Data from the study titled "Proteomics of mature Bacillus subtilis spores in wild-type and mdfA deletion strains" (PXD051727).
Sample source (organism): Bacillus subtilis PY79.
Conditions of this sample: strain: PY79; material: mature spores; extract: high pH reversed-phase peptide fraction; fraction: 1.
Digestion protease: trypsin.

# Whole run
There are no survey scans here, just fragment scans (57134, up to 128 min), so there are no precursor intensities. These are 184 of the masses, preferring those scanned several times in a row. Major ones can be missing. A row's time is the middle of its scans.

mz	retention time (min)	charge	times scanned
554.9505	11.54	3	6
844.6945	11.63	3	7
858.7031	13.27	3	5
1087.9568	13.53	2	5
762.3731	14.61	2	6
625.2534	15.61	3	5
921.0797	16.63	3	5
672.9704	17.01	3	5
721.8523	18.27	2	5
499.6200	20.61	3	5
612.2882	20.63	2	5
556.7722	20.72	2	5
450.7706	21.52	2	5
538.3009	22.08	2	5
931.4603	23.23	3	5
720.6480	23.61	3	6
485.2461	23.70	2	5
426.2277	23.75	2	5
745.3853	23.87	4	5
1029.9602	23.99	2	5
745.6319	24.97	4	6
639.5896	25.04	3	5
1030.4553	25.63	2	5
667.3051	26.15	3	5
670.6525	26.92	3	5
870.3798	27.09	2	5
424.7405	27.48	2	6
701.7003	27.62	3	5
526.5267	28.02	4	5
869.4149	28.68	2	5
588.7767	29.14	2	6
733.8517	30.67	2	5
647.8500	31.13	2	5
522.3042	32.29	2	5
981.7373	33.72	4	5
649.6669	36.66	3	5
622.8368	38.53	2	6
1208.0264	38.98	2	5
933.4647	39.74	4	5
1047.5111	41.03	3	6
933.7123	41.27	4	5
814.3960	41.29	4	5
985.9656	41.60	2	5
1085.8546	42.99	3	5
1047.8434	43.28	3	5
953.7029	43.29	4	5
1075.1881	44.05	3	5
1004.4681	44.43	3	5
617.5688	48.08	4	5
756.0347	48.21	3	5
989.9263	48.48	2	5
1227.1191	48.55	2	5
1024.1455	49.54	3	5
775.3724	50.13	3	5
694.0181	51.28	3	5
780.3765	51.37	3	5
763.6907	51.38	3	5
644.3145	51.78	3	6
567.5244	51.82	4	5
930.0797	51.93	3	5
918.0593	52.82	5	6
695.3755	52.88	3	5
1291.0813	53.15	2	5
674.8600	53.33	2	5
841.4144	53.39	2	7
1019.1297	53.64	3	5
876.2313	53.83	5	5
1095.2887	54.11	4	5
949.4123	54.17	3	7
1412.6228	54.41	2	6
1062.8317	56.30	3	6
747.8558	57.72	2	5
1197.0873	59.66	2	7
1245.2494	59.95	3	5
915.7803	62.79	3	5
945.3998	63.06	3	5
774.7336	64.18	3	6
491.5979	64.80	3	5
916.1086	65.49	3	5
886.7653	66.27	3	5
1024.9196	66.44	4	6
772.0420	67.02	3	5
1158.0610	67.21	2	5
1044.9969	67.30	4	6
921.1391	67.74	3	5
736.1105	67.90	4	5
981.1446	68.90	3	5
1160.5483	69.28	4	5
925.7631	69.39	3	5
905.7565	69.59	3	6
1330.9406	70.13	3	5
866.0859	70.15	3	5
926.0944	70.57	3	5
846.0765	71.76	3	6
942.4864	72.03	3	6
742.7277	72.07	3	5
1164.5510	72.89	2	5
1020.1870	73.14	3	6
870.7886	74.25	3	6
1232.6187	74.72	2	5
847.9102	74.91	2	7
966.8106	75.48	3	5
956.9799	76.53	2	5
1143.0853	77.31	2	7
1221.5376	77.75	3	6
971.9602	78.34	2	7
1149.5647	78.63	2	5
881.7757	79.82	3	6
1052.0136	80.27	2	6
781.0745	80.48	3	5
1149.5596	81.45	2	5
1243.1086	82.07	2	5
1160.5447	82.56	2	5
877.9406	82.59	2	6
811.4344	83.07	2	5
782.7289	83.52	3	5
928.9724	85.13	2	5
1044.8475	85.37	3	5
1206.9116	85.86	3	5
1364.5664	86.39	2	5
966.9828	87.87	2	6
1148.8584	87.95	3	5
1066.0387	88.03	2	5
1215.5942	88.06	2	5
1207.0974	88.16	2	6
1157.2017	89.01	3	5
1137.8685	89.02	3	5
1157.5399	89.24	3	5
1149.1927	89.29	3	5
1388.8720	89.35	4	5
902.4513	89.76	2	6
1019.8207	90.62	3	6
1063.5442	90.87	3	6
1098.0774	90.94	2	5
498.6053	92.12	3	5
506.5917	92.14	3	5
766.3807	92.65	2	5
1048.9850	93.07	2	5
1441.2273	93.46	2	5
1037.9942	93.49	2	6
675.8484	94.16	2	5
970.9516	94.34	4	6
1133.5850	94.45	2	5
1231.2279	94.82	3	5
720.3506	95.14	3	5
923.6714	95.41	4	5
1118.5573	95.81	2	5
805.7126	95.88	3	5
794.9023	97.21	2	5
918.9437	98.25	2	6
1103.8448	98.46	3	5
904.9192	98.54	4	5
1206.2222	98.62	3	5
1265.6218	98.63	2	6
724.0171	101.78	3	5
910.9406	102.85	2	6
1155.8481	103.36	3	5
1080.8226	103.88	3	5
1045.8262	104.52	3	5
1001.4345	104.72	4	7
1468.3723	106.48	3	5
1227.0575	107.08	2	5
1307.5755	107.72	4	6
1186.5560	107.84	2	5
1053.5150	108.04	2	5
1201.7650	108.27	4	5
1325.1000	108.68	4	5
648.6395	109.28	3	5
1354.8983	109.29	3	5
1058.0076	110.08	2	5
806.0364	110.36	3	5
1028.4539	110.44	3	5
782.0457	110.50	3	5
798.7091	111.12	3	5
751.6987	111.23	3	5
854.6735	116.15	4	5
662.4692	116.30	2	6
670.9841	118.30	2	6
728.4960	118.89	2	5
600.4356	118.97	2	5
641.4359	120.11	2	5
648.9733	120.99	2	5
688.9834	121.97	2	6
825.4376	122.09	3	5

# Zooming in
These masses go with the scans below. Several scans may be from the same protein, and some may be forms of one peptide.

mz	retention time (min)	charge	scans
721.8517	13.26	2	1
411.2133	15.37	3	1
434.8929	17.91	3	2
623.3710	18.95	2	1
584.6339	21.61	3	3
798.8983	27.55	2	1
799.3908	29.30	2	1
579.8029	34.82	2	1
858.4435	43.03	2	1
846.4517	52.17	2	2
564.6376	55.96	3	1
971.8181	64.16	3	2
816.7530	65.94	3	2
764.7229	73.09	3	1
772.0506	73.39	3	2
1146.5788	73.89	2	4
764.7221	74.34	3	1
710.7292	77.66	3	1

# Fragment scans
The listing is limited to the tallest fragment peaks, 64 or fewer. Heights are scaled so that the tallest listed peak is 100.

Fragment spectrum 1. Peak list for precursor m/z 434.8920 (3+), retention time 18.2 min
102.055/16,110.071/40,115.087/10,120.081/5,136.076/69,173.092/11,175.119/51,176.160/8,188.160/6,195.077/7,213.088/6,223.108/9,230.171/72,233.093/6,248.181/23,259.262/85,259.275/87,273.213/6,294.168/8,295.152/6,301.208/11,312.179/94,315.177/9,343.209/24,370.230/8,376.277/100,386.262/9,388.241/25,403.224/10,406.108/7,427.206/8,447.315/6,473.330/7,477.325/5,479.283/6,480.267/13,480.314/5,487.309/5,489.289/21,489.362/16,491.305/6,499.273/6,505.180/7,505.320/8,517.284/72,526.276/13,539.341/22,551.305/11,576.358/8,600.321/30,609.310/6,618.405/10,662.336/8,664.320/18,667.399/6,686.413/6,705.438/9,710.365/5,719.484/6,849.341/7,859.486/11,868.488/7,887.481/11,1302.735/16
Candidate: [TMT6plex]-ASEM[Oxidation]IVDHR, probability 0.99
From: UPF0358 protein YlaN (ylaN, O07638)
Fragment assignments: y(1) = 175.119, y(2) = 312.179, y(3) = 427.206, y(4) = 526.276, b(1) = 301.208, b(2) = 388.241, b(3) = 517.284, b(4) = 664.320, y(2)-H2O = 294.168, y(2)-NH3 = 295.152, b(2)-H2O = 370.230, b(3)-H2O = 499.273, b(4)-CH4SO = 600.321, a(1) = 273.213, a(3) = 489.289, E immonium = 102.055, H immonium = 110.071, whole tag = 230.171

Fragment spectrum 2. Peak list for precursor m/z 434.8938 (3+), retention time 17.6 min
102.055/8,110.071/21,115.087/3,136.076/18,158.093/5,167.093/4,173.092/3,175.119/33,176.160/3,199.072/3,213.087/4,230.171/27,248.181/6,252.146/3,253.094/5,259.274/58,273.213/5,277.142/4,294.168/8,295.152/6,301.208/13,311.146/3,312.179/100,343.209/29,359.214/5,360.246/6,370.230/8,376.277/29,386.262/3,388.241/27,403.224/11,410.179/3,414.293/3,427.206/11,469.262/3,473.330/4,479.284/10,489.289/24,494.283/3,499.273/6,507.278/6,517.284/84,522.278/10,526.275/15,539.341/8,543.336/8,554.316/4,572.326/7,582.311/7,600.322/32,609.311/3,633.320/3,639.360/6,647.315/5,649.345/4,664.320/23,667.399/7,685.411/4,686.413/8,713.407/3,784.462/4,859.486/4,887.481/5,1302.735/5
Same precursor as scan 1. Shared peaks include that scan's b(1), b(2), b(3), b(4), y(1), y(2), y(3) and y(4).
Candidate: [TMT6plex]-ASEM[Oxidation]IVDHR, probability 0.99
From: UPF0358 protein YlaN (ylaN, O07638)
Fragment assignments: y(1) = 175.119, y(2) = 312.179, y(3) = 427.206, y(4) = 526.275, y(5) = 639.360, b(1) = 301.208, b(2) = 388.241, b(3) = 517.284, b(4) = 664.320, y(1)-NH3 = 158.093, y(2)-H2O = 294.168, y(2)-NH3 = 295.152, y(3)-NH3 = 410.179, b(2)-H2O = 370.230, b(3)-H2O = 499.273, b(4)-CH4SO = 600.322, b(5)-CH4SO = 713.407, a(1) = 273.213, a(2) = 360.246, a(3) = 489.289, internal DH = 253.094, E immonium = 102.055, H immonium = 110.071, whole tag = 230.171

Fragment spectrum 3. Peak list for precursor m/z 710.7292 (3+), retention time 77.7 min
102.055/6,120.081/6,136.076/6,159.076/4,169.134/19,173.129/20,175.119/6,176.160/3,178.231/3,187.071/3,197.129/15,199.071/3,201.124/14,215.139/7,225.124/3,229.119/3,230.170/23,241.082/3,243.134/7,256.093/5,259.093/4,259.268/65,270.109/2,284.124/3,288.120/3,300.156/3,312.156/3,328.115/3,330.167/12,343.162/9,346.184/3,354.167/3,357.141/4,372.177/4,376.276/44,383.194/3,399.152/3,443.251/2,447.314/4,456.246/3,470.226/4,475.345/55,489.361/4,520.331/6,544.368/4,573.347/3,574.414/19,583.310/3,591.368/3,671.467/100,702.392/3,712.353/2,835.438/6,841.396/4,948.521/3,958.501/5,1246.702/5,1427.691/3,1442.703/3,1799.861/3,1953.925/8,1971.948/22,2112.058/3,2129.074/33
Candidate: SLEIEESALTGESIPVVK[TMT6plex], probability 0.90
From: Calcium-transporting ATPase (yloB, O34431)
Fragment assignments: y(1) = 376.276, y(2) = 475.345, y(3) = 574.414, y(4) = 671.467, b(2) = 201.124, b(3) = 330.167, b(4) = 443.251, b(3)-H2O = 312.156, b(8)-H2O = 841.396, a(2) = 173.129, internal SA = 159.076, internal PV-CO = 169.134, internal GE = 187.071, internal PV = 197.129, internal LT = 215.139, internal LE-H2O = 225.124, internal EE-H2O = 241.082, internal LE = 243.134, internal EE = 259.093, internal ESA-H2O = 270.109, internal ESA = 288.120, internal EIE-H2O = 354.167, internal EIE = 372.177, E immonium = 102.055, whole tag = 230.170

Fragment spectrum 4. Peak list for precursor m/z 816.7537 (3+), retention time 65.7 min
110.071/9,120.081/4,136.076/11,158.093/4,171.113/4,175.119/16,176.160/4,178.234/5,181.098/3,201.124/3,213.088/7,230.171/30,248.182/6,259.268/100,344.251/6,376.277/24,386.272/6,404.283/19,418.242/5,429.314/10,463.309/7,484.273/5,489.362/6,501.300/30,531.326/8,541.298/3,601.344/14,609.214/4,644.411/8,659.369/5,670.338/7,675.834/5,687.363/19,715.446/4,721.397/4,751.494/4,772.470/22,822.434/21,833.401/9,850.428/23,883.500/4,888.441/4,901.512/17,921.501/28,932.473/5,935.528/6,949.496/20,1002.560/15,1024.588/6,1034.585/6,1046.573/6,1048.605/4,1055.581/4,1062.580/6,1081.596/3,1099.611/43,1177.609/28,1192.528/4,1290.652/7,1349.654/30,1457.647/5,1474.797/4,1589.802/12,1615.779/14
Candidate: [TMT6plex]-RDGEYVLDGDPTEGALLTAAR, probability 0.99
From: Calcium-transporting ATPase (yloB, O34431)
Fragment assignments: y(1) = 175.119, y(4) = 418.242, y(5) = 531.326, y(6) = 644.411, y(7) = 715.446, y(8) = 772.470, y(9) = 901.512, y(10) = 1002.560, y(11) = 1099.611, b(1) = 386.272, b(2) = 501.300, b(4) = 687.363, b(5) = 850.428, b(6) = 949.496, b(7) = 1062.580, b(8) = 1177.609, b(10) = 1349.654, y(1)-NH3 = 158.093, y(9)-H2O = 883.500, y(11)-H2O = 1081.596, b(2)-NH3 = 484.273, b(3)-NH3 = 541.298, b(4)-NH3 = 670.338, b(5)-NH3 = 833.401, b(6)-NH3 = 932.473, a(4) = 659.369, a(5) = 822.434, a(6) = 921.501, a(7) = 1034.585, internal DP = 213.088, Y immonium = 136.076, whole tag = 230.171

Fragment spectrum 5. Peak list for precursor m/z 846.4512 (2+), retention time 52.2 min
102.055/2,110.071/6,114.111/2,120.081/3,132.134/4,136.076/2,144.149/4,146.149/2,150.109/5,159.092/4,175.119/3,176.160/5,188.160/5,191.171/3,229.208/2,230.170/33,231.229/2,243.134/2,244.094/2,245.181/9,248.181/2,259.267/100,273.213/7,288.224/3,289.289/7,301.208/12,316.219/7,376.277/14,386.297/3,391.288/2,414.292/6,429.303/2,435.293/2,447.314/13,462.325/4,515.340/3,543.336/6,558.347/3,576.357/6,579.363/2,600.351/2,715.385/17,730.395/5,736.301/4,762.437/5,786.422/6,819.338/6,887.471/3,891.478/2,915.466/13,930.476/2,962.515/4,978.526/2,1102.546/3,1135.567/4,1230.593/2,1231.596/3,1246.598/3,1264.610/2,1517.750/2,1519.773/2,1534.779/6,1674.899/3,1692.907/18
Candidate: [TMT6plex]-ATLGDNNGTGGEK[TMT6plex], probability 0.70
From: Phage major capsid protein (B4122_3269, A0AAP1H975), if the peptide is right
Fragment assignments: y(1) = 376.277, y(7) = 891.478, b(1) = 301.208, b(3) = 515.340, a(1) = 273.213, E immonium = 102.055, whole tag = 230.170

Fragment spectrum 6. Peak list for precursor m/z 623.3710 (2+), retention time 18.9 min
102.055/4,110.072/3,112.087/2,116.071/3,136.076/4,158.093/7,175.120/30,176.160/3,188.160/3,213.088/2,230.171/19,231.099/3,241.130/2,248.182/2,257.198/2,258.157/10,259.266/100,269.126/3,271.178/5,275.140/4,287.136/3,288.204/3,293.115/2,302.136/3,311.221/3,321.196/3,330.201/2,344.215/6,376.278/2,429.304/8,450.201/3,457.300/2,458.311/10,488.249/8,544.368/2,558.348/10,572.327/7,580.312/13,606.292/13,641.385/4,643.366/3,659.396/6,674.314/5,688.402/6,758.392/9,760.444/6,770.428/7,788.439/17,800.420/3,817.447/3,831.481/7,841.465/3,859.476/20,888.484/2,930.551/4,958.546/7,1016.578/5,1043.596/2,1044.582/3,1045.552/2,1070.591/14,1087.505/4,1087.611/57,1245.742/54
Candidate: [TMT6plex]-KAETEAVLR, probability 0.70 or K[TMT6plex]AETEAVLR, probability 0.30
Positional isomers that this scan does not fully resolve.
From: Calcium-transporting ATPase (yloB, O34431)
Fragment assignments for the first candidate: y(1) = 175.120, y(2) = 288.204, y(4) = 458.311, y(6) = 688.402, y(7) = 817.447, y(8) = 888.484, b(2) = 429.304, b(3) = 558.348, b(4) = 659.396, b(4)++ = 330.201, b(5) = 788.439, b(6) = 859.476, b(7) = 958.546, y(1)-NH3 = 158.093, y(2)-NH3 = 271.178, y(7)-NH3 = 800.420, b(4)-H2O = 641.385, b(4)-H2O++ = 321.196, b(5)-H2O = 770.428, b(6)-H2O = 841.465, a(5) = 760.444, a(6) = 831.481, a(7) = 930.551, precursor = 1245.742, internal AET = 302.136, E immonium = 102.055, R-NH3 immonium = 112.087, whole tag = 230.171

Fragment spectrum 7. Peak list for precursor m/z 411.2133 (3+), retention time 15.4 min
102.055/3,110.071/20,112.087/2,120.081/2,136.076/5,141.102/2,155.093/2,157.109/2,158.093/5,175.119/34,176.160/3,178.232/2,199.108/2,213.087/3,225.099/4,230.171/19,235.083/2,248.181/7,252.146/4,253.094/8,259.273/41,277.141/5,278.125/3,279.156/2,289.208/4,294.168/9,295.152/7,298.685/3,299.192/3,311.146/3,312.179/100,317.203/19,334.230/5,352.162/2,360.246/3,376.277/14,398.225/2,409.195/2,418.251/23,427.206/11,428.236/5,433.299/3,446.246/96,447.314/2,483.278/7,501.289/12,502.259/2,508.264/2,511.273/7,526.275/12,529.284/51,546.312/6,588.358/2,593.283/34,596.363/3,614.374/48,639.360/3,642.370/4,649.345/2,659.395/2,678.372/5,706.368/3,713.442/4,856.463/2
Against scan 1, this peptide measures about 71.04 Da lighter. Recurring here: scan 1's y(1), y(2), y(3) and y(4). Moved by the same mass: scan 1's b(2) to 317.203 (b(1) here), b(3) to 446.246 (b(2) here), b(4) to 593.283 (b(3) here).
Candidate: [TMT6plex]-SEM[Oxidation]IVDHR, probability 0.99
From: UPF0358 protein YlaN (ylaN, O07638)
Fragment assignments: y(1) = 175.119, y(2) = 312.179, y(3) = 427.206, y(4) = 526.275, y(5) = 639.360, b(1) = 317.203, b(2) = 446.246, b(3) = 593.283, b(4) = 706.368, y(1)-H2O = 157.109, y(1)-NH3 = 158.093, y(2)-H2O = 294.168, y(2)-NH3 = 295.152, y(3)-H2O = 409.195, y(4)-H2O = 508.264, b(2)-H2O = 428.236, b(3)-CH4SO = 529.284, b(4)-CH4SO = 642.370, b(6)-CH4SO = 856.463, a(1) = 289.208, a(2) = 418.251, a(4) = 678.372, internal DH-CO = 225.099, internal DH = 253.094, internal VDH = 352.162, E immonium = 102.055, H immonium = 110.071, R-NH3 immonium = 112.087, whole tag = 230.171

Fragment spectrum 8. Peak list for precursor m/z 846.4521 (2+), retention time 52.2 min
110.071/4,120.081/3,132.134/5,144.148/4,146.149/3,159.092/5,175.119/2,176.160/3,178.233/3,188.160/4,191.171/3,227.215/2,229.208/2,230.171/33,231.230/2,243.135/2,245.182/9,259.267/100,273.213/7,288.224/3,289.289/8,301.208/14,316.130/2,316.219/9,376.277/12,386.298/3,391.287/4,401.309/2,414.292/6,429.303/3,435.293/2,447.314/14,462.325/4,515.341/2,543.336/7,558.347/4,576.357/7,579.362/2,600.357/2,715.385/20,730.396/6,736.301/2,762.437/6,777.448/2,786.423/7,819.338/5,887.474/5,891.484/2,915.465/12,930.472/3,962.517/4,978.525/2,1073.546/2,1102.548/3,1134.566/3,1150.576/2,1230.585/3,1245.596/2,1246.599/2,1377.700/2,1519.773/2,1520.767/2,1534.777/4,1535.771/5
Candidate: [TMT6plex]-ATLGDNNGTGGEK[TMT6plex], probability 0.75
From: Phage major capsid protein (B4122_3269, A0AAP1H975), if the peptide is right
Fragment assignments: y(1) = 376.277, y(7) = 891.484, b(1) = 301.208, b(3) = 515.341, b(9) = 1073.546, a(1) = 273.213, whole tag = 230.171

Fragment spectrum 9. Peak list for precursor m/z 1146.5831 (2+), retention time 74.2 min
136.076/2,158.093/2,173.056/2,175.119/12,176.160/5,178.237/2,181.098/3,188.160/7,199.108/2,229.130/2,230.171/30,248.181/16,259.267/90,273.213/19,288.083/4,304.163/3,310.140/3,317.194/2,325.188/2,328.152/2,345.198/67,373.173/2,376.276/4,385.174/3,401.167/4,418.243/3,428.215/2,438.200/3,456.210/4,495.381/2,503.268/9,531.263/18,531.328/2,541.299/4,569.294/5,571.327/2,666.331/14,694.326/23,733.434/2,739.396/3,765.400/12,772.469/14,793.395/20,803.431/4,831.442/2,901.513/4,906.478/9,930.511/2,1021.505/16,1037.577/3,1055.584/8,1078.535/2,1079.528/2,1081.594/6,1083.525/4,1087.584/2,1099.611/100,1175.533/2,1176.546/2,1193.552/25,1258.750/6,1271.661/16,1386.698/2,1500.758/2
Compared with scan 4, the neutral mass is about 156.09 Da lighter. Shared peaks include that scan's y(1), y(4), y(5), y(8), y(9) and y(11). Moved by the same mass: scan 4's b(4) to 531.263 (b(3) here), b(5) to 694.326 (b(4) here), b(6) to 793.395 (b(5) here), b(7) to 906.478 (b(6) here), b(8) to 1021.505 (b(7) here).
Candidate: [TMT6plex]-DGEYVLDGDPTEGALLTAAR, probability 0.99
From: Calcium-transporting ATPase (yloB, O34431)
Fragment assignments: y(1) = 175.119, y(3) = 317.194, y(4) = 418.243, y(5) = 531.328, y(8) = 772.469, y(9) = 901.513, y(11) = 1099.611, y(13) = 1271.661, y(14) = 1386.698, b(1) = 345.198, b(3) = 531.263, b(4) = 694.326, b(5) = 793.395, b(6) = 906.478, b(7) = 1021.505, b(8) = 1078.535, b(9) = 1193.552, y(1)-NH3 = 158.093, y(2)-NH3 = 229.130, y(11)-H2O = 1081.594, a(3) = 503.268, a(4) = 666.331, a(5) = 765.400, internal DG = 173.056, internal PT-H2O = 181.098, internal PT = 199.108, internal DGD = 288.083, internal PTE-H2O = 310.140, internal PTE = 328.152, internal PTEG = 385.174, internal LDGD = 401.167, internal PTEGA = 456.210, internal PTEGAL = 569.294, Y immonium = 136.076, whole tag = 230.171

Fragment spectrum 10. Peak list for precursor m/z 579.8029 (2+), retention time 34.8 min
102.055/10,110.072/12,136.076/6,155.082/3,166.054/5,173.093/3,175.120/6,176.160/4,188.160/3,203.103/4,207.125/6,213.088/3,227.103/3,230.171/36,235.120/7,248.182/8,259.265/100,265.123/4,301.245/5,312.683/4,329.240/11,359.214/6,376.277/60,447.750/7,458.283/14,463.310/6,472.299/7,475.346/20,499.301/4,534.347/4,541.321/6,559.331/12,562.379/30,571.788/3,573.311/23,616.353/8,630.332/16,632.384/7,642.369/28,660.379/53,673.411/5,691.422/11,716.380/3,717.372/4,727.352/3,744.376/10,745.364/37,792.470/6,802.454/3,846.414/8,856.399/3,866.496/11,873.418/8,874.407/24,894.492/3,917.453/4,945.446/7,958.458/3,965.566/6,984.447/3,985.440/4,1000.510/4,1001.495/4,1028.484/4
Candidate: [TMT6plex]-ELSTPHVM[Oxidation], probability 0.99
From: Calcium-transporting ATPase (yloB, O34431)
Fragment assignments: y(1) = 166.054, y(2) = 265.123, b(1) = 359.214, b(2) = 472.299, b(3) = 559.331, b(4) = 660.379, b(6) = 894.492, b(6)++ = 447.750, b(3)-H2O = 541.321, b(4)-H2O = 642.369, a(4) = 632.384, a(6) = 866.496, E immonium = 102.055, H immonium = 110.072, whole tag = 230.171

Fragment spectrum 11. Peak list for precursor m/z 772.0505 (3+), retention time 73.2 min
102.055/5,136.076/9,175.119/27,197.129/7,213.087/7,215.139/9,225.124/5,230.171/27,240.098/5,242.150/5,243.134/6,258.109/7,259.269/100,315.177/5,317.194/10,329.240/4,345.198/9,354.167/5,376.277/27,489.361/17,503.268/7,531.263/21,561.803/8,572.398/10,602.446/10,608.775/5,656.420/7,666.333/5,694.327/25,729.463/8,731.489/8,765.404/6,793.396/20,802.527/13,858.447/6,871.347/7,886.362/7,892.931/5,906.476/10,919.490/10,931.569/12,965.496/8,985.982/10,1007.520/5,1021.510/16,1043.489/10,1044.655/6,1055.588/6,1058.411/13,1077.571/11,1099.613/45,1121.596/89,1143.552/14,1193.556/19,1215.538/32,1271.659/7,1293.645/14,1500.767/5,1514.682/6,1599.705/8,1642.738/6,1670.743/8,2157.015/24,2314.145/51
Relative to scan 9, the neutral mass is about 21.98 Da heavier. The peaks in common include that scan's b(3), b(4), b(5), b(6), b(7), y(1), y(3) and y(11). Moved by the same mass: that scan's b(9) to 1215.538, y(13) to 1293.645.
Candidate: [TMT6plex]-DGEYVLDGDPTEGALLTAAR with a sodium ion in place of a proton (+21.982 Da) (unlocalised), probability 0.90
From: Calcium-transporting ATPase (yloB, O34431)
Fragment assignments: y(1) = 175.119, y(3) = 317.194, y(11) = 1099.613, y(13) = 1293.645, b(1) = 345.198, b(3) = 531.263, b(4) = 694.327, b(5) = 793.396, b(6) = 906.476, b(7) = 1021.510, b(9) = 1215.538, b(13) = 1599.705, b(14) = 1670.743, a(3) = 503.268, a(4) = 666.333, a(5) = 765.404, a(14) = 1642.738, precursor = 2314.145, internal EGA-H2O = 240.098, internal GAL = 242.150, internal EGA = 258.109, E immonium = 102.055, Y immonium = 136.076, whole tag = 230.171

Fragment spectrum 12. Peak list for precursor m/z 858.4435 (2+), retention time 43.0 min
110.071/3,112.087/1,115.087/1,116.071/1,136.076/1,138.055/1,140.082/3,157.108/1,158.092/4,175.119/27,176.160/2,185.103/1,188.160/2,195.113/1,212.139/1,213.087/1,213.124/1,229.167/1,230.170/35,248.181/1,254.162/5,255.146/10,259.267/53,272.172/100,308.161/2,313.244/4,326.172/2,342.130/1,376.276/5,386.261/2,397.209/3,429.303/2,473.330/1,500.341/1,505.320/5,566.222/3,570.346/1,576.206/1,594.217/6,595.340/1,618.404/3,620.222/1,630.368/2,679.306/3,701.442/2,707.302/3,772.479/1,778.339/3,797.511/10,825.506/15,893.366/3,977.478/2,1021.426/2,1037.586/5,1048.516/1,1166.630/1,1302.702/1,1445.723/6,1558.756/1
Candidate: not identified

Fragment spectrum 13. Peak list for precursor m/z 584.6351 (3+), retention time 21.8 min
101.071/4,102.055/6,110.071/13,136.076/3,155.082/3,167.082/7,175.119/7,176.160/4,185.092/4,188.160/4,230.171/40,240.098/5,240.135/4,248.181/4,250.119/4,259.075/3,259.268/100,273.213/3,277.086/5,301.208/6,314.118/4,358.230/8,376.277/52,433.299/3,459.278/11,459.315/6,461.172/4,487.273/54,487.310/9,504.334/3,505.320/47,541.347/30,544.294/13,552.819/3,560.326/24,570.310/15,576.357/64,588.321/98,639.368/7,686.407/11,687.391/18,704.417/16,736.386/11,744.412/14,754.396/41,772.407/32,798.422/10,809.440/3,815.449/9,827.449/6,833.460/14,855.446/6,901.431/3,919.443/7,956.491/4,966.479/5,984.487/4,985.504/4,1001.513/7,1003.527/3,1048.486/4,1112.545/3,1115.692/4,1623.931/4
Candidate: [TMT6plex]-AGETPSM[Oxidation]EQAEK[TMT6plex], probability 0.99
From: Calcium-transporting ATPase (yloB, O34431)
Fragment assignments: y(1) = 376.277, y(2) = 505.320, y(3) = 576.357, y(4) = 704.417, y(5) = 833.460, b(1) = 301.208, b(2) = 358.230, b(3) = 487.273, b(4) = 588.321, b(6) = 772.407, b(7) = 919.443, b(8) = 1048.486, y(2)-H2O = 487.310, y(4)-H2O = 686.407, y(4)-NH3 = 687.391, y(5)-H2O = 815.449, y(7)-CH4SO = 1003.527, b(4)-H2O = 570.310, b(6)-H2O = 754.396, b(7)-CH4SO = 855.446, b(7)-H2O = 901.431, b(8)-CH4SO = 984.487, b(9)-CH4SO = 1112.545, a(1) = 273.213, a(3) = 459.278, a(4) = 560.326, a(6) = 744.412, internal PS-H2O = 167.082, internal PS = 185.092, internal M[Oxidation]E-H2O = 259.075, internal M[Oxidation]E = 277.086, internal PSM[Oxidation]E = 461.172, Q immonium = 101.071, E immonium = 102.055, whole tag = 230.171

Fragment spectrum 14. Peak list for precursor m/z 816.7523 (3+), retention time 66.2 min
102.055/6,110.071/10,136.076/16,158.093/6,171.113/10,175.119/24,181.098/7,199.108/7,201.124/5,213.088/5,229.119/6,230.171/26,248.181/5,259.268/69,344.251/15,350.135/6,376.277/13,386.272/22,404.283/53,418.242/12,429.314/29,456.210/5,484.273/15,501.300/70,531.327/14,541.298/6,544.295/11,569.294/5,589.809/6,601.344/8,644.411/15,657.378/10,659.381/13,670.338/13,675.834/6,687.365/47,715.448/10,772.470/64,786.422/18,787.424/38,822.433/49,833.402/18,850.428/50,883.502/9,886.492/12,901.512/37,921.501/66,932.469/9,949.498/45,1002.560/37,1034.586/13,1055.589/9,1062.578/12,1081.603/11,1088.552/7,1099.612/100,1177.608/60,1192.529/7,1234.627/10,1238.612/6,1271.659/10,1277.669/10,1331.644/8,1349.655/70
The same precursor as scan 4. Shared peaks include that scan's y(4), y(5), y(6), y(7), y(8), y(9), y(10) and y(11).
Candidate: [TMT6plex]-RDGEYVLDGDPTEGALLTAAR, probability 0.90
From: Calcium-transporting ATPase (yloB, O34431)
Fragment assignments: y(1) = 175.119, y(4) = 418.242, y(5) = 531.327, y(6) = 644.411, y(7) = 715.448, y(8) = 772.470, y(9) = 901.512, y(10) = 1002.560, y(11) = 1099.612, y(13) = 1271.659, b(1) = 386.272, b(2) = 501.300, b(4) = 687.365, b(5) = 850.428, b(6) = 949.498, b(7) = 1062.578, b(8) = 1177.608, b(9) = 1234.627, b(10) = 1349.655, y(1)-NH3 = 158.093, y(9)-H2O = 883.502, y(11)-H2O = 1081.603, b(2)-NH3 = 484.273, b(3)-NH3 = 541.298, b(4)-NH3 = 670.338, b(5)-NH3 = 833.402, b(6)-NH3 = 932.469, b(10)-H2O = 1331.644, a(5) = 822.433, a(6) = 921.501, a(7) = 1034.586, internal PT-CO = 171.113, internal PT-H2O = 181.098, internal PT = 199.108, internal LD-CO = 201.124, internal DP = 213.088, internal LD = 229.119, internal GEY = 350.135, internal PTEGA = 456.210, internal PTEGAL = 569.294, E immonium = 102.055, Y immonium = 136.076, whole tag = 230.171

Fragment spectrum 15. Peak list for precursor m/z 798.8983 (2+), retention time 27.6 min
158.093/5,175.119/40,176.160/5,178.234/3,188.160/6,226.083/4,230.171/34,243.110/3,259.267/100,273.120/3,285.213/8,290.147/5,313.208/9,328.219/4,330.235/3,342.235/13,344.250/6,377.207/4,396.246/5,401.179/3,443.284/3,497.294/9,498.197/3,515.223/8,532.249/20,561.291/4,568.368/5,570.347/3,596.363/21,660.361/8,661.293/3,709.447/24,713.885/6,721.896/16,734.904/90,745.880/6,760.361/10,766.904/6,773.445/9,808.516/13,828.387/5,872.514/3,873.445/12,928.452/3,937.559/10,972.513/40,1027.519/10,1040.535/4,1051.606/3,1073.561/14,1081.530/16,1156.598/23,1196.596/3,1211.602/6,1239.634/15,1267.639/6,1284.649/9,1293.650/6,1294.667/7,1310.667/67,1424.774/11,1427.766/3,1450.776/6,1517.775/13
Candidate: [TMT6plex]-M[Oxidation]M[Oxidation]TVIVENQDR, probability 0.99
From: Calcium-transporting ATPase (yloB, O34431)
Fragment assignments: y(1) = 175.119, y(2) = 290.147, y(4) = 532.249, y(5) = 661.293, y(6) = 760.361, y(7) = 873.445, y(8) = 972.513, y(9) = 1073.561, b(1) = 377.207, y(1)-NH3 = 158.093, y(2)-NH3 = 273.120, y(3)-NH3 = 401.179, y(4)-NH3 = 515.223, y(10)-CH4SO = 1156.598, b(3)-CH4SO = 561.291, b(4)-CH4SO = 660.361, b(5)-CH4SO = 773.445, b(6)-CH4SO = 872.514, precursor-CH4SO++ = 766.904, whole tag = 230.171

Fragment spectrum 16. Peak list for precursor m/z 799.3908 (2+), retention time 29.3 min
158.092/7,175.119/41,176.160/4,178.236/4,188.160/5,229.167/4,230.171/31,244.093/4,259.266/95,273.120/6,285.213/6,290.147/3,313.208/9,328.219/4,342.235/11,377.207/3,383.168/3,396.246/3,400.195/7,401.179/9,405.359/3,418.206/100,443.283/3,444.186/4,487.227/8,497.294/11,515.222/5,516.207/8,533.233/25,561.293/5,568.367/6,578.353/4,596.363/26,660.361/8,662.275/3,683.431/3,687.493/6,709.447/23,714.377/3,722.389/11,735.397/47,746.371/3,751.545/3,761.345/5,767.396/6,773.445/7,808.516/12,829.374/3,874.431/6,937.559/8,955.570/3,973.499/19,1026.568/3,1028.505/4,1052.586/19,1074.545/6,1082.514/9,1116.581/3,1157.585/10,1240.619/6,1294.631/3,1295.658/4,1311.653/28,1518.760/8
Candidate: [TMT6plex]-M[Oxidation]M[Oxidation]TVIVEDQDR, probability 0.99
From: Calcium-transporting ATPase (yloB, O34431) (or a close relative)
Fragment assignments: y(1) = 175.119, y(2) = 290.147, y(3) = 418.206, y(4) = 533.233, y(5) = 662.275, y(6) = 761.345, y(7) = 874.431, y(8) = 973.499, y(9) = 1074.545, b(1) = 377.207, y(1)-NH3 = 158.092, y(2)-NH3 = 273.120, y(3)-H2O = 400.195, y(3)-NH3 = 401.179, y(4)-H2O = 515.222, y(4)-NH3 = 516.207, y(10)-CH4SO = 1157.585, b(3)-CH4SO = 561.293, b(4)-CH4SO = 660.361, b(5)-CH4SO = 773.445, b(8)-CH4SO = 1116.581, precursor-CH4SO++ = 767.396, whole tag = 230.171

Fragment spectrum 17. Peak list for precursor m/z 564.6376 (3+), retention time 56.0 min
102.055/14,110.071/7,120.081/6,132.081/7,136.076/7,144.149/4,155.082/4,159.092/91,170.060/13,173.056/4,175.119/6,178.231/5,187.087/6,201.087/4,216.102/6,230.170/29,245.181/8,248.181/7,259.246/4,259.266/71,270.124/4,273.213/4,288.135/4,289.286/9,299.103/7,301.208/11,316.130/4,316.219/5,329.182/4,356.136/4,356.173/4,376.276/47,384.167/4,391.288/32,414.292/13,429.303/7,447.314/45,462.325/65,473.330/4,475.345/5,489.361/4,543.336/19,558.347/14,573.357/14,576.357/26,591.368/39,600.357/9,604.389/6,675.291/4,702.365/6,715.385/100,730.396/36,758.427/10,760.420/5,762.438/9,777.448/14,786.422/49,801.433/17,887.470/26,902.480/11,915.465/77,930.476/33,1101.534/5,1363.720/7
Candidate: unknown

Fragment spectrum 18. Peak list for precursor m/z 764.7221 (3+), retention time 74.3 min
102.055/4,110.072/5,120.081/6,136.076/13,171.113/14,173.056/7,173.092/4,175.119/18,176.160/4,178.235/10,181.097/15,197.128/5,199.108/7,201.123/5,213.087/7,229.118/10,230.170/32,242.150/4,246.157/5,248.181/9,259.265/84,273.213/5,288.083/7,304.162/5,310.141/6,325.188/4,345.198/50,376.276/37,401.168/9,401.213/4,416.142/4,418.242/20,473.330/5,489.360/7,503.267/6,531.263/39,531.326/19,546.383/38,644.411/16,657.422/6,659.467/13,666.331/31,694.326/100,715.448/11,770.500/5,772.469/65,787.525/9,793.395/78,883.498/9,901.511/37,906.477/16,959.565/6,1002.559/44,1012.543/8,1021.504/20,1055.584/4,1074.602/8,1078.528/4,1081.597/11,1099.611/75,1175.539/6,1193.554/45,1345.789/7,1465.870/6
Same neutral mass as scan 9, at another charge and at about the same time. Shared peaks include that scan's b(8), b(9), y(1), y(4), y(5), y(8), y(9) and y(11).
Candidate: [TMT6plex]-DGEYVLDGDPTEGALLTAAR, probability 0.99
From: Calcium-transporting ATPase (yloB, O34431)
Fragment assignments: y(1) = 175.119, y(2) = 246.157, y(4) = 418.242, y(5) = 531.326, y(6) = 644.411, y(7) = 715.448, y(8) = 772.469, y(9) = 901.511, y(10) = 1002.559, y(11) = 1099.611, b(1) = 345.198, b(3) = 531.263, b(4) = 694.326, b(5) = 793.395, b(6) = 906.477, b(7) = 1021.504, b(8) = 1078.528, b(9) = 1193.554, y(4)-NH3 = 401.213, y(9)-H2O = 883.498, y(11)-H2O = 1081.597, b(9)-H2O = 1175.539, a(3) = 503.267, a(4) = 666.331, internal PT-CO = 171.113, internal DG = 173.056, internal TA = 173.092, internal PT-H2O = 181.097, internal PT = 199.108, internal LD-CO = 201.123, internal DP = 213.087, internal LD = 229.118, internal GAL = 242.150, internal DGD = 288.083, internal LDGD = 401.168, E immonium = 102.055, Y immonium = 136.076, whole tag = 230.170

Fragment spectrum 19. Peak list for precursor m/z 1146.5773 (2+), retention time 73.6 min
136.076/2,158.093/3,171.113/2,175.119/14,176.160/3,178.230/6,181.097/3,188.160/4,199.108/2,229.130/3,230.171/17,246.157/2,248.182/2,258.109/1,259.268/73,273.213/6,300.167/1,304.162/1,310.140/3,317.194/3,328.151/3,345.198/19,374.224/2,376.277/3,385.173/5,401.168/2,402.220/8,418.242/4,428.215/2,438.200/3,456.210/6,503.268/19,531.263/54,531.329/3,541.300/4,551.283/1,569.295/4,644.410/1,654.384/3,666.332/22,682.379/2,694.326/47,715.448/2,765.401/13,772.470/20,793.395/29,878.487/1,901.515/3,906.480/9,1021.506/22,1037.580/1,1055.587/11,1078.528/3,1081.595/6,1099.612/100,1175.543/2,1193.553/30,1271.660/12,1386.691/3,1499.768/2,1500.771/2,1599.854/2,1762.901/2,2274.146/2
Same neutral mass as scan 18, at another charge. The peaks in common include scan 18's y(2), y(4), y(5), y(6), y(7), y(8), y(9) and y(11).
Candidate: [TMT6plex]-DGEYVLDGDPTEGALLTAAR, probability 0.99
From: Calcium-transporting ATPase (yloB, O34431)
Fragment assignments: y(1) = 175.119, y(2) = 246.157, y(3) = 317.194, y(4) = 418.242, y(5) = 531.329, y(6) = 644.410, y(7) = 715.448, y(8) = 772.470, y(9) = 901.515, y(11) = 1099.612, y(13) = 1271.660, y(14) = 1386.691, y(15) = 1499.768, b(1) = 345.198, b(2) = 402.220, b(3) = 531.263, b(4) = 694.326, b(5) = 793.395, b(6) = 906.480, b(7) = 1021.506, b(8) = 1078.528, b(9) = 1193.553, y(1)-NH3 = 158.093, y(2)-NH3 = 229.130, y(3)-NH3 = 300.167, y(11)-H2O = 1081.595, y(11)-H2O++ = 541.300, b(9)-H2O = 1175.543, a(2) = 374.224, a(3) = 503.268, a(4) = 666.332, a(5) = 765.401, a(6) = 878.487, internal PT-CO = 171.113, internal PT-H2O = 181.097, internal PT = 199.108, internal EGA = 258.109, internal PTE-H2O = 310.140, internal PTE = 328.151, internal PTEG = 385.173, internal LDGD = 401.168, internal PTEGA = 456.210, internal PTEGAL = 569.295, Y immonium = 136.076, whole tag = 230.171, y(15) M+1 = 1500.771

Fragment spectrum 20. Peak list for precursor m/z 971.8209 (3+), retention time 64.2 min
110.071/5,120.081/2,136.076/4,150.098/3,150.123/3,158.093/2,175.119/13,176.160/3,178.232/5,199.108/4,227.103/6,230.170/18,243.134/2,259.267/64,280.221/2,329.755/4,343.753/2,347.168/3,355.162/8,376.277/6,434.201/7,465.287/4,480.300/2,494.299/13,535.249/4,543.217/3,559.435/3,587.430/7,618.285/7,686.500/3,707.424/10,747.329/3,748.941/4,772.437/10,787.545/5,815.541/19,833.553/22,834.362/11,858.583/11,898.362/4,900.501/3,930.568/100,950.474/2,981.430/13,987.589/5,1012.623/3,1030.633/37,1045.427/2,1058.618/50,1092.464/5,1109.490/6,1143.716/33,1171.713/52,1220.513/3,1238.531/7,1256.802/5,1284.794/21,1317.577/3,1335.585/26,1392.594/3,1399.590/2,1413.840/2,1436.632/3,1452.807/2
Candidate: [TMT6plex]-K[TMT6plex]VEN[Deamidated]GALLETPEQFSEM[Oxidation]TSGDR, probability 0.99
From: tRNA pseudouridine synthase B (truB, P32732)
Fragment assignments: y(1) = 175.119, y(3) = 347.168, y(4) = 434.201, y(5) = 535.249, y(8) = 898.362, y(9) = 1045.427, y(12) = 1399.590, b(1) = 587.430, b(2) = 686.500, b(2)++ = 343.753, b(3) = 815.541, b(4) = 930.568, b(5) = 987.589, b(5)++ = 494.299, b(6) = 1058.618, b(7) = 1171.713, b(8) = 1284.794, b(9) = 1413.840, b(9)++ = 707.424, y(1)-NH3 = 158.093, y(6)-CH4SO = 618.285, y(7)-CH4SO = 747.329, y(8)-CH4SO = 834.362, y(9)-CH4SO = 981.430, y(10)-CH4SO = 1109.490, y(11)-CH4SO = 1238.531, y(12)-CH4SO = 1335.585, y(13)-CH4SO = 1436.632, b(10)-H2O++ = 748.941, a(1) = 559.435, a(3) = 787.545, a(6) = 1030.633, a(7) = 1143.716, a(8) = 1256.802, internal TP = 199.108, internal PE = 227.103, internal LE = 243.134, internal PEQ = 355.162, F immonium = 120.081, whole tag = 230.170

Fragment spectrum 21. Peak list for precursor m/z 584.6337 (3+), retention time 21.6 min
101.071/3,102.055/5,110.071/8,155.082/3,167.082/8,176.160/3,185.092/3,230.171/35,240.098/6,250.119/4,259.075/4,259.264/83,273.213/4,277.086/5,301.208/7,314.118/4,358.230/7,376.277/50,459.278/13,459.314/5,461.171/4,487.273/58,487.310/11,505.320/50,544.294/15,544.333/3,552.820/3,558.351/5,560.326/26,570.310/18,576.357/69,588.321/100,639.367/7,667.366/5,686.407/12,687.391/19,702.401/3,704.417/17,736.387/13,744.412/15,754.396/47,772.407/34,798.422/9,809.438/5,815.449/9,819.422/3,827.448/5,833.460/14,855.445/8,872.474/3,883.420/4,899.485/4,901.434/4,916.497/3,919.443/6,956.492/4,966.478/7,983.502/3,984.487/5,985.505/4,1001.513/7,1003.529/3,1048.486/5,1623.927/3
The same precursor as scan 13 and at about the same time. The peaks in common include scan 13's b(6), b(7), b(8), y(1), y(2), y(3), y(4) and y(5).
Candidate: [TMT6plex]-AGETPSM[Oxidation]EQAEK[TMT6plex], probability 0.99
From: Calcium-transporting ATPase (yloB, O34431)
Fragment assignments: y(1) = 376.277, y(2) = 505.320, y(3) = 576.357, y(4) = 704.417, y(5) = 833.460, b(1) = 301.208, b(2) = 358.230, b(3) = 487.273, b(4) = 588.321, b(6) = 772.407, b(7) = 919.443, b(8) = 1048.486, y(2)-H2O = 487.310, y(3)-H2O = 558.351, y(4)-H2O = 686.407, y(4)-NH3 = 687.391, y(5)-H2O = 815.449, y(6)-CH4SO = 916.497, y(7)-CH4SO = 1003.529, b(4)-H2O = 570.310, b(5)-H2O = 667.366, b(6)-H2O = 754.396, b(7)-CH4SO = 855.445, b(7)-H2O = 901.434, b(8)-CH4SO = 984.487, a(1) = 273.213, a(3) = 459.278, a(4) = 560.326, a(6) = 744.412, internal PS-H2O = 167.082, internal PS = 185.092, internal M[Oxidation]E-H2O = 259.075, internal M[Oxidation]E = 277.086, internal PSM[Oxidation]E = 461.171, Q immonium = 101.071, E immonium = 102.055, whole tag = 230.171

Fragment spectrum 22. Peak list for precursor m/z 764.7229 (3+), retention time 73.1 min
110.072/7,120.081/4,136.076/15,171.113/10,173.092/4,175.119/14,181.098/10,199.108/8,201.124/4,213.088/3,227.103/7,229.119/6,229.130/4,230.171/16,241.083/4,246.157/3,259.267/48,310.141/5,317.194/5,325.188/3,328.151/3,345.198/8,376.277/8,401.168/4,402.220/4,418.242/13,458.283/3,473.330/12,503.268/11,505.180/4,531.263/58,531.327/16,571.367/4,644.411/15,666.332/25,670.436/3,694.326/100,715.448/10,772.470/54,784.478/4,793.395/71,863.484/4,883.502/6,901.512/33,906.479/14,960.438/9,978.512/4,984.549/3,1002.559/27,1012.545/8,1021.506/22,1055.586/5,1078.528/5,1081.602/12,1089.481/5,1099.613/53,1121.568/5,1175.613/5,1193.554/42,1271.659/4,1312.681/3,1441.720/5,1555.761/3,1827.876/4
The same precursor as scan 18. Recurring here: that scan's y(4), y(5), y(6), y(7), y(8), y(9), y(10) and y(11).
Candidate: [TMT6plex]-DGEYVLDGDPTEGALLTAAR, probability 0.99
From: Calcium-transporting ATPase (yloB, O34431)
Fragment assignments: y(1) = 175.119, y(2) = 246.157, y(3) = 317.194, y(4) = 418.242, y(5) = 531.327, y(6) = 644.411, y(7) = 715.448, y(8) = 772.470, y(9) = 901.512, y(10) = 1002.559, y(11) = 1099.613, y(13) = 1271.659, b(1) = 345.198, b(2) = 402.220, b(3) = 531.263, b(4) = 694.326, b(5) = 793.395, b(6) = 906.479, b(7) = 1021.506, b(8) = 1078.528, b(9) = 1193.554, y(2)-NH3 = 229.130, y(9)-H2O = 883.502, y(10)-H2O = 984.549, y(11)-H2O = 1081.602, a(3) = 503.268, a(4) = 666.332, internal PT-CO = 171.113, internal TA = 173.092, internal PT-H2O = 181.098, internal PT = 199.108, internal LD-CO = 201.124, internal DP = 213.088, internal LD = 229.119, internal PTE-H2O = 310.141, internal PTE = 328.151, internal LDGD = 401.168, Y immonium = 136.076, whole tag = 230.171

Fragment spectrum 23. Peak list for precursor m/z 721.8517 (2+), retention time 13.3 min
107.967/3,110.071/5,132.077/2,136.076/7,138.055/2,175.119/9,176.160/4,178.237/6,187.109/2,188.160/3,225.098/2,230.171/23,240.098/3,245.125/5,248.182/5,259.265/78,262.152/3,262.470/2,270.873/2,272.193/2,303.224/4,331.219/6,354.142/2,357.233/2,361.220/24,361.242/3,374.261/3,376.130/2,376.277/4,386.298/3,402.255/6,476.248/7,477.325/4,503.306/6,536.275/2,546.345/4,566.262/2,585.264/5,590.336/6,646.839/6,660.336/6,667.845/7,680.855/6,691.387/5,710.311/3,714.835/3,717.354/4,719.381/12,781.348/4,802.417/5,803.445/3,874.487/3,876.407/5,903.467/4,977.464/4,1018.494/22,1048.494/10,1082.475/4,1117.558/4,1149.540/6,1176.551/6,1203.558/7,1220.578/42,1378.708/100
Candidate: [TMT6plex]-TATSEM[Oxidation]TDVSR, probability 0.99
From: Uncharacterized FAD-linked oxidoreductase YitY (yitY, Q796P5)
Fragment assignments: y(1) = 175.119, y(2) = 262.152, y(3) = 361.220, y(4) = 476.248, b(1) = 331.219, b(2) = 402.255, b(3) = 503.306, b(4) = 590.336, b(5) = 719.381, y(2)-NH3 = 245.125, y(6)-CH4SO = 660.336, y(8)-CH4SO = 876.407, y(10)-CH4SO = 1048.494, b(6)-CH4SO = 802.417, b(7)-CH4SO = 903.467, b(8)-CH4SO = 1018.494, b(9)-CH4SO = 1117.558, a(1) = 303.224, a(2) = 374.261, a(5) = 691.387, whole tag = 230.171

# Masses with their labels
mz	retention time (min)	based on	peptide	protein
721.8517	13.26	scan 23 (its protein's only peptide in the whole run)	[TMT6plex]-TATSEM[Oxidation]TDVSR	yitY (rests on one peptide)
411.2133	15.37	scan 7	[TMT6plex]-SEM[Oxidation]IVDHR	ylaN
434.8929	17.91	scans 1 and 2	[TMT6plex]-ASEM[Oxidation]IVDHR	ylaN
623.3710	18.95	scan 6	[TMT6plex]-KAETEAVLR (site uncertain)	yloB
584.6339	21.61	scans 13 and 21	[TMT6plex]-AGETPSM[Oxidation]EQAEK[TMT6plex]	yloB
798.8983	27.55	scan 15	[TMT6plex]-M[Oxidation]M[Oxidation]TVIVENQDR	yloB
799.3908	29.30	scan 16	[TMT6plex]-M[Oxidation]M[Oxidation]TVIVEDQDR	yloB (or a close relative)
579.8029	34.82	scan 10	[TMT6plex]-ELSTPHVM[Oxidation]	yloB
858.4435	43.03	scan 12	unlabelled	-
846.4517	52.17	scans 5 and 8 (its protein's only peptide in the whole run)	[TMT6plex]-ATLGDNNGTGGEK[TMT6plex] (uncertain)	Phage major capsid protein (A0AAP1H975), if the peptide is right (rests on one peptide)
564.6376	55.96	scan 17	unlabelled	-
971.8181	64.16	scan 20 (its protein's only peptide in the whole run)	[TMT6plex]-K[TMT6plex]VEN[Deamidated]GALLETPEQFSEM[Oxidation]TSGDR	truB (rests on one peptide)
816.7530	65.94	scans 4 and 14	[TMT6plex]-RDGEYVLDGDPTEGALLTAAR	yloB
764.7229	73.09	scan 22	[TMT6plex]-DGEYVLDGDPTEGALLTAAR	yloB
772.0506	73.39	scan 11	[TMT6plex]-DGEYVLDGDPTEGALLTAAR, carrying a sodium ion in place of a proton (+21.982 Da) at an undetermined site	yloB
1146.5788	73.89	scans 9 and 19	[TMT6plex]-DGEYVLDGDPTEGALLTAAR	yloB
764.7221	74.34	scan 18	[TMT6plex]-DGEYVLDGDPTEGALLTAAR	yloB
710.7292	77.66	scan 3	SLEIEESALTGESIPVVK[TMT6plex]	yloB

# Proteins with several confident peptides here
- Scans 1, 2 and 7: 2 peptides of UPF0358 protein YlaN (ylaN, O07638). These scans cover residues 2-10 of its 93 residues.
- Scans 3, 4, 6, 9, 10, 11, 13, 14, 15, 16, 18, 19, 21 and 22: 8 peptides of Calcium-transporting ATPase (yloB, O34431). These scans cover residues 110-117, 157-174, 394-414, 441-451, 485-493 and 512-523 of its 890 residues. 1 of the peptides could also come from a close relative.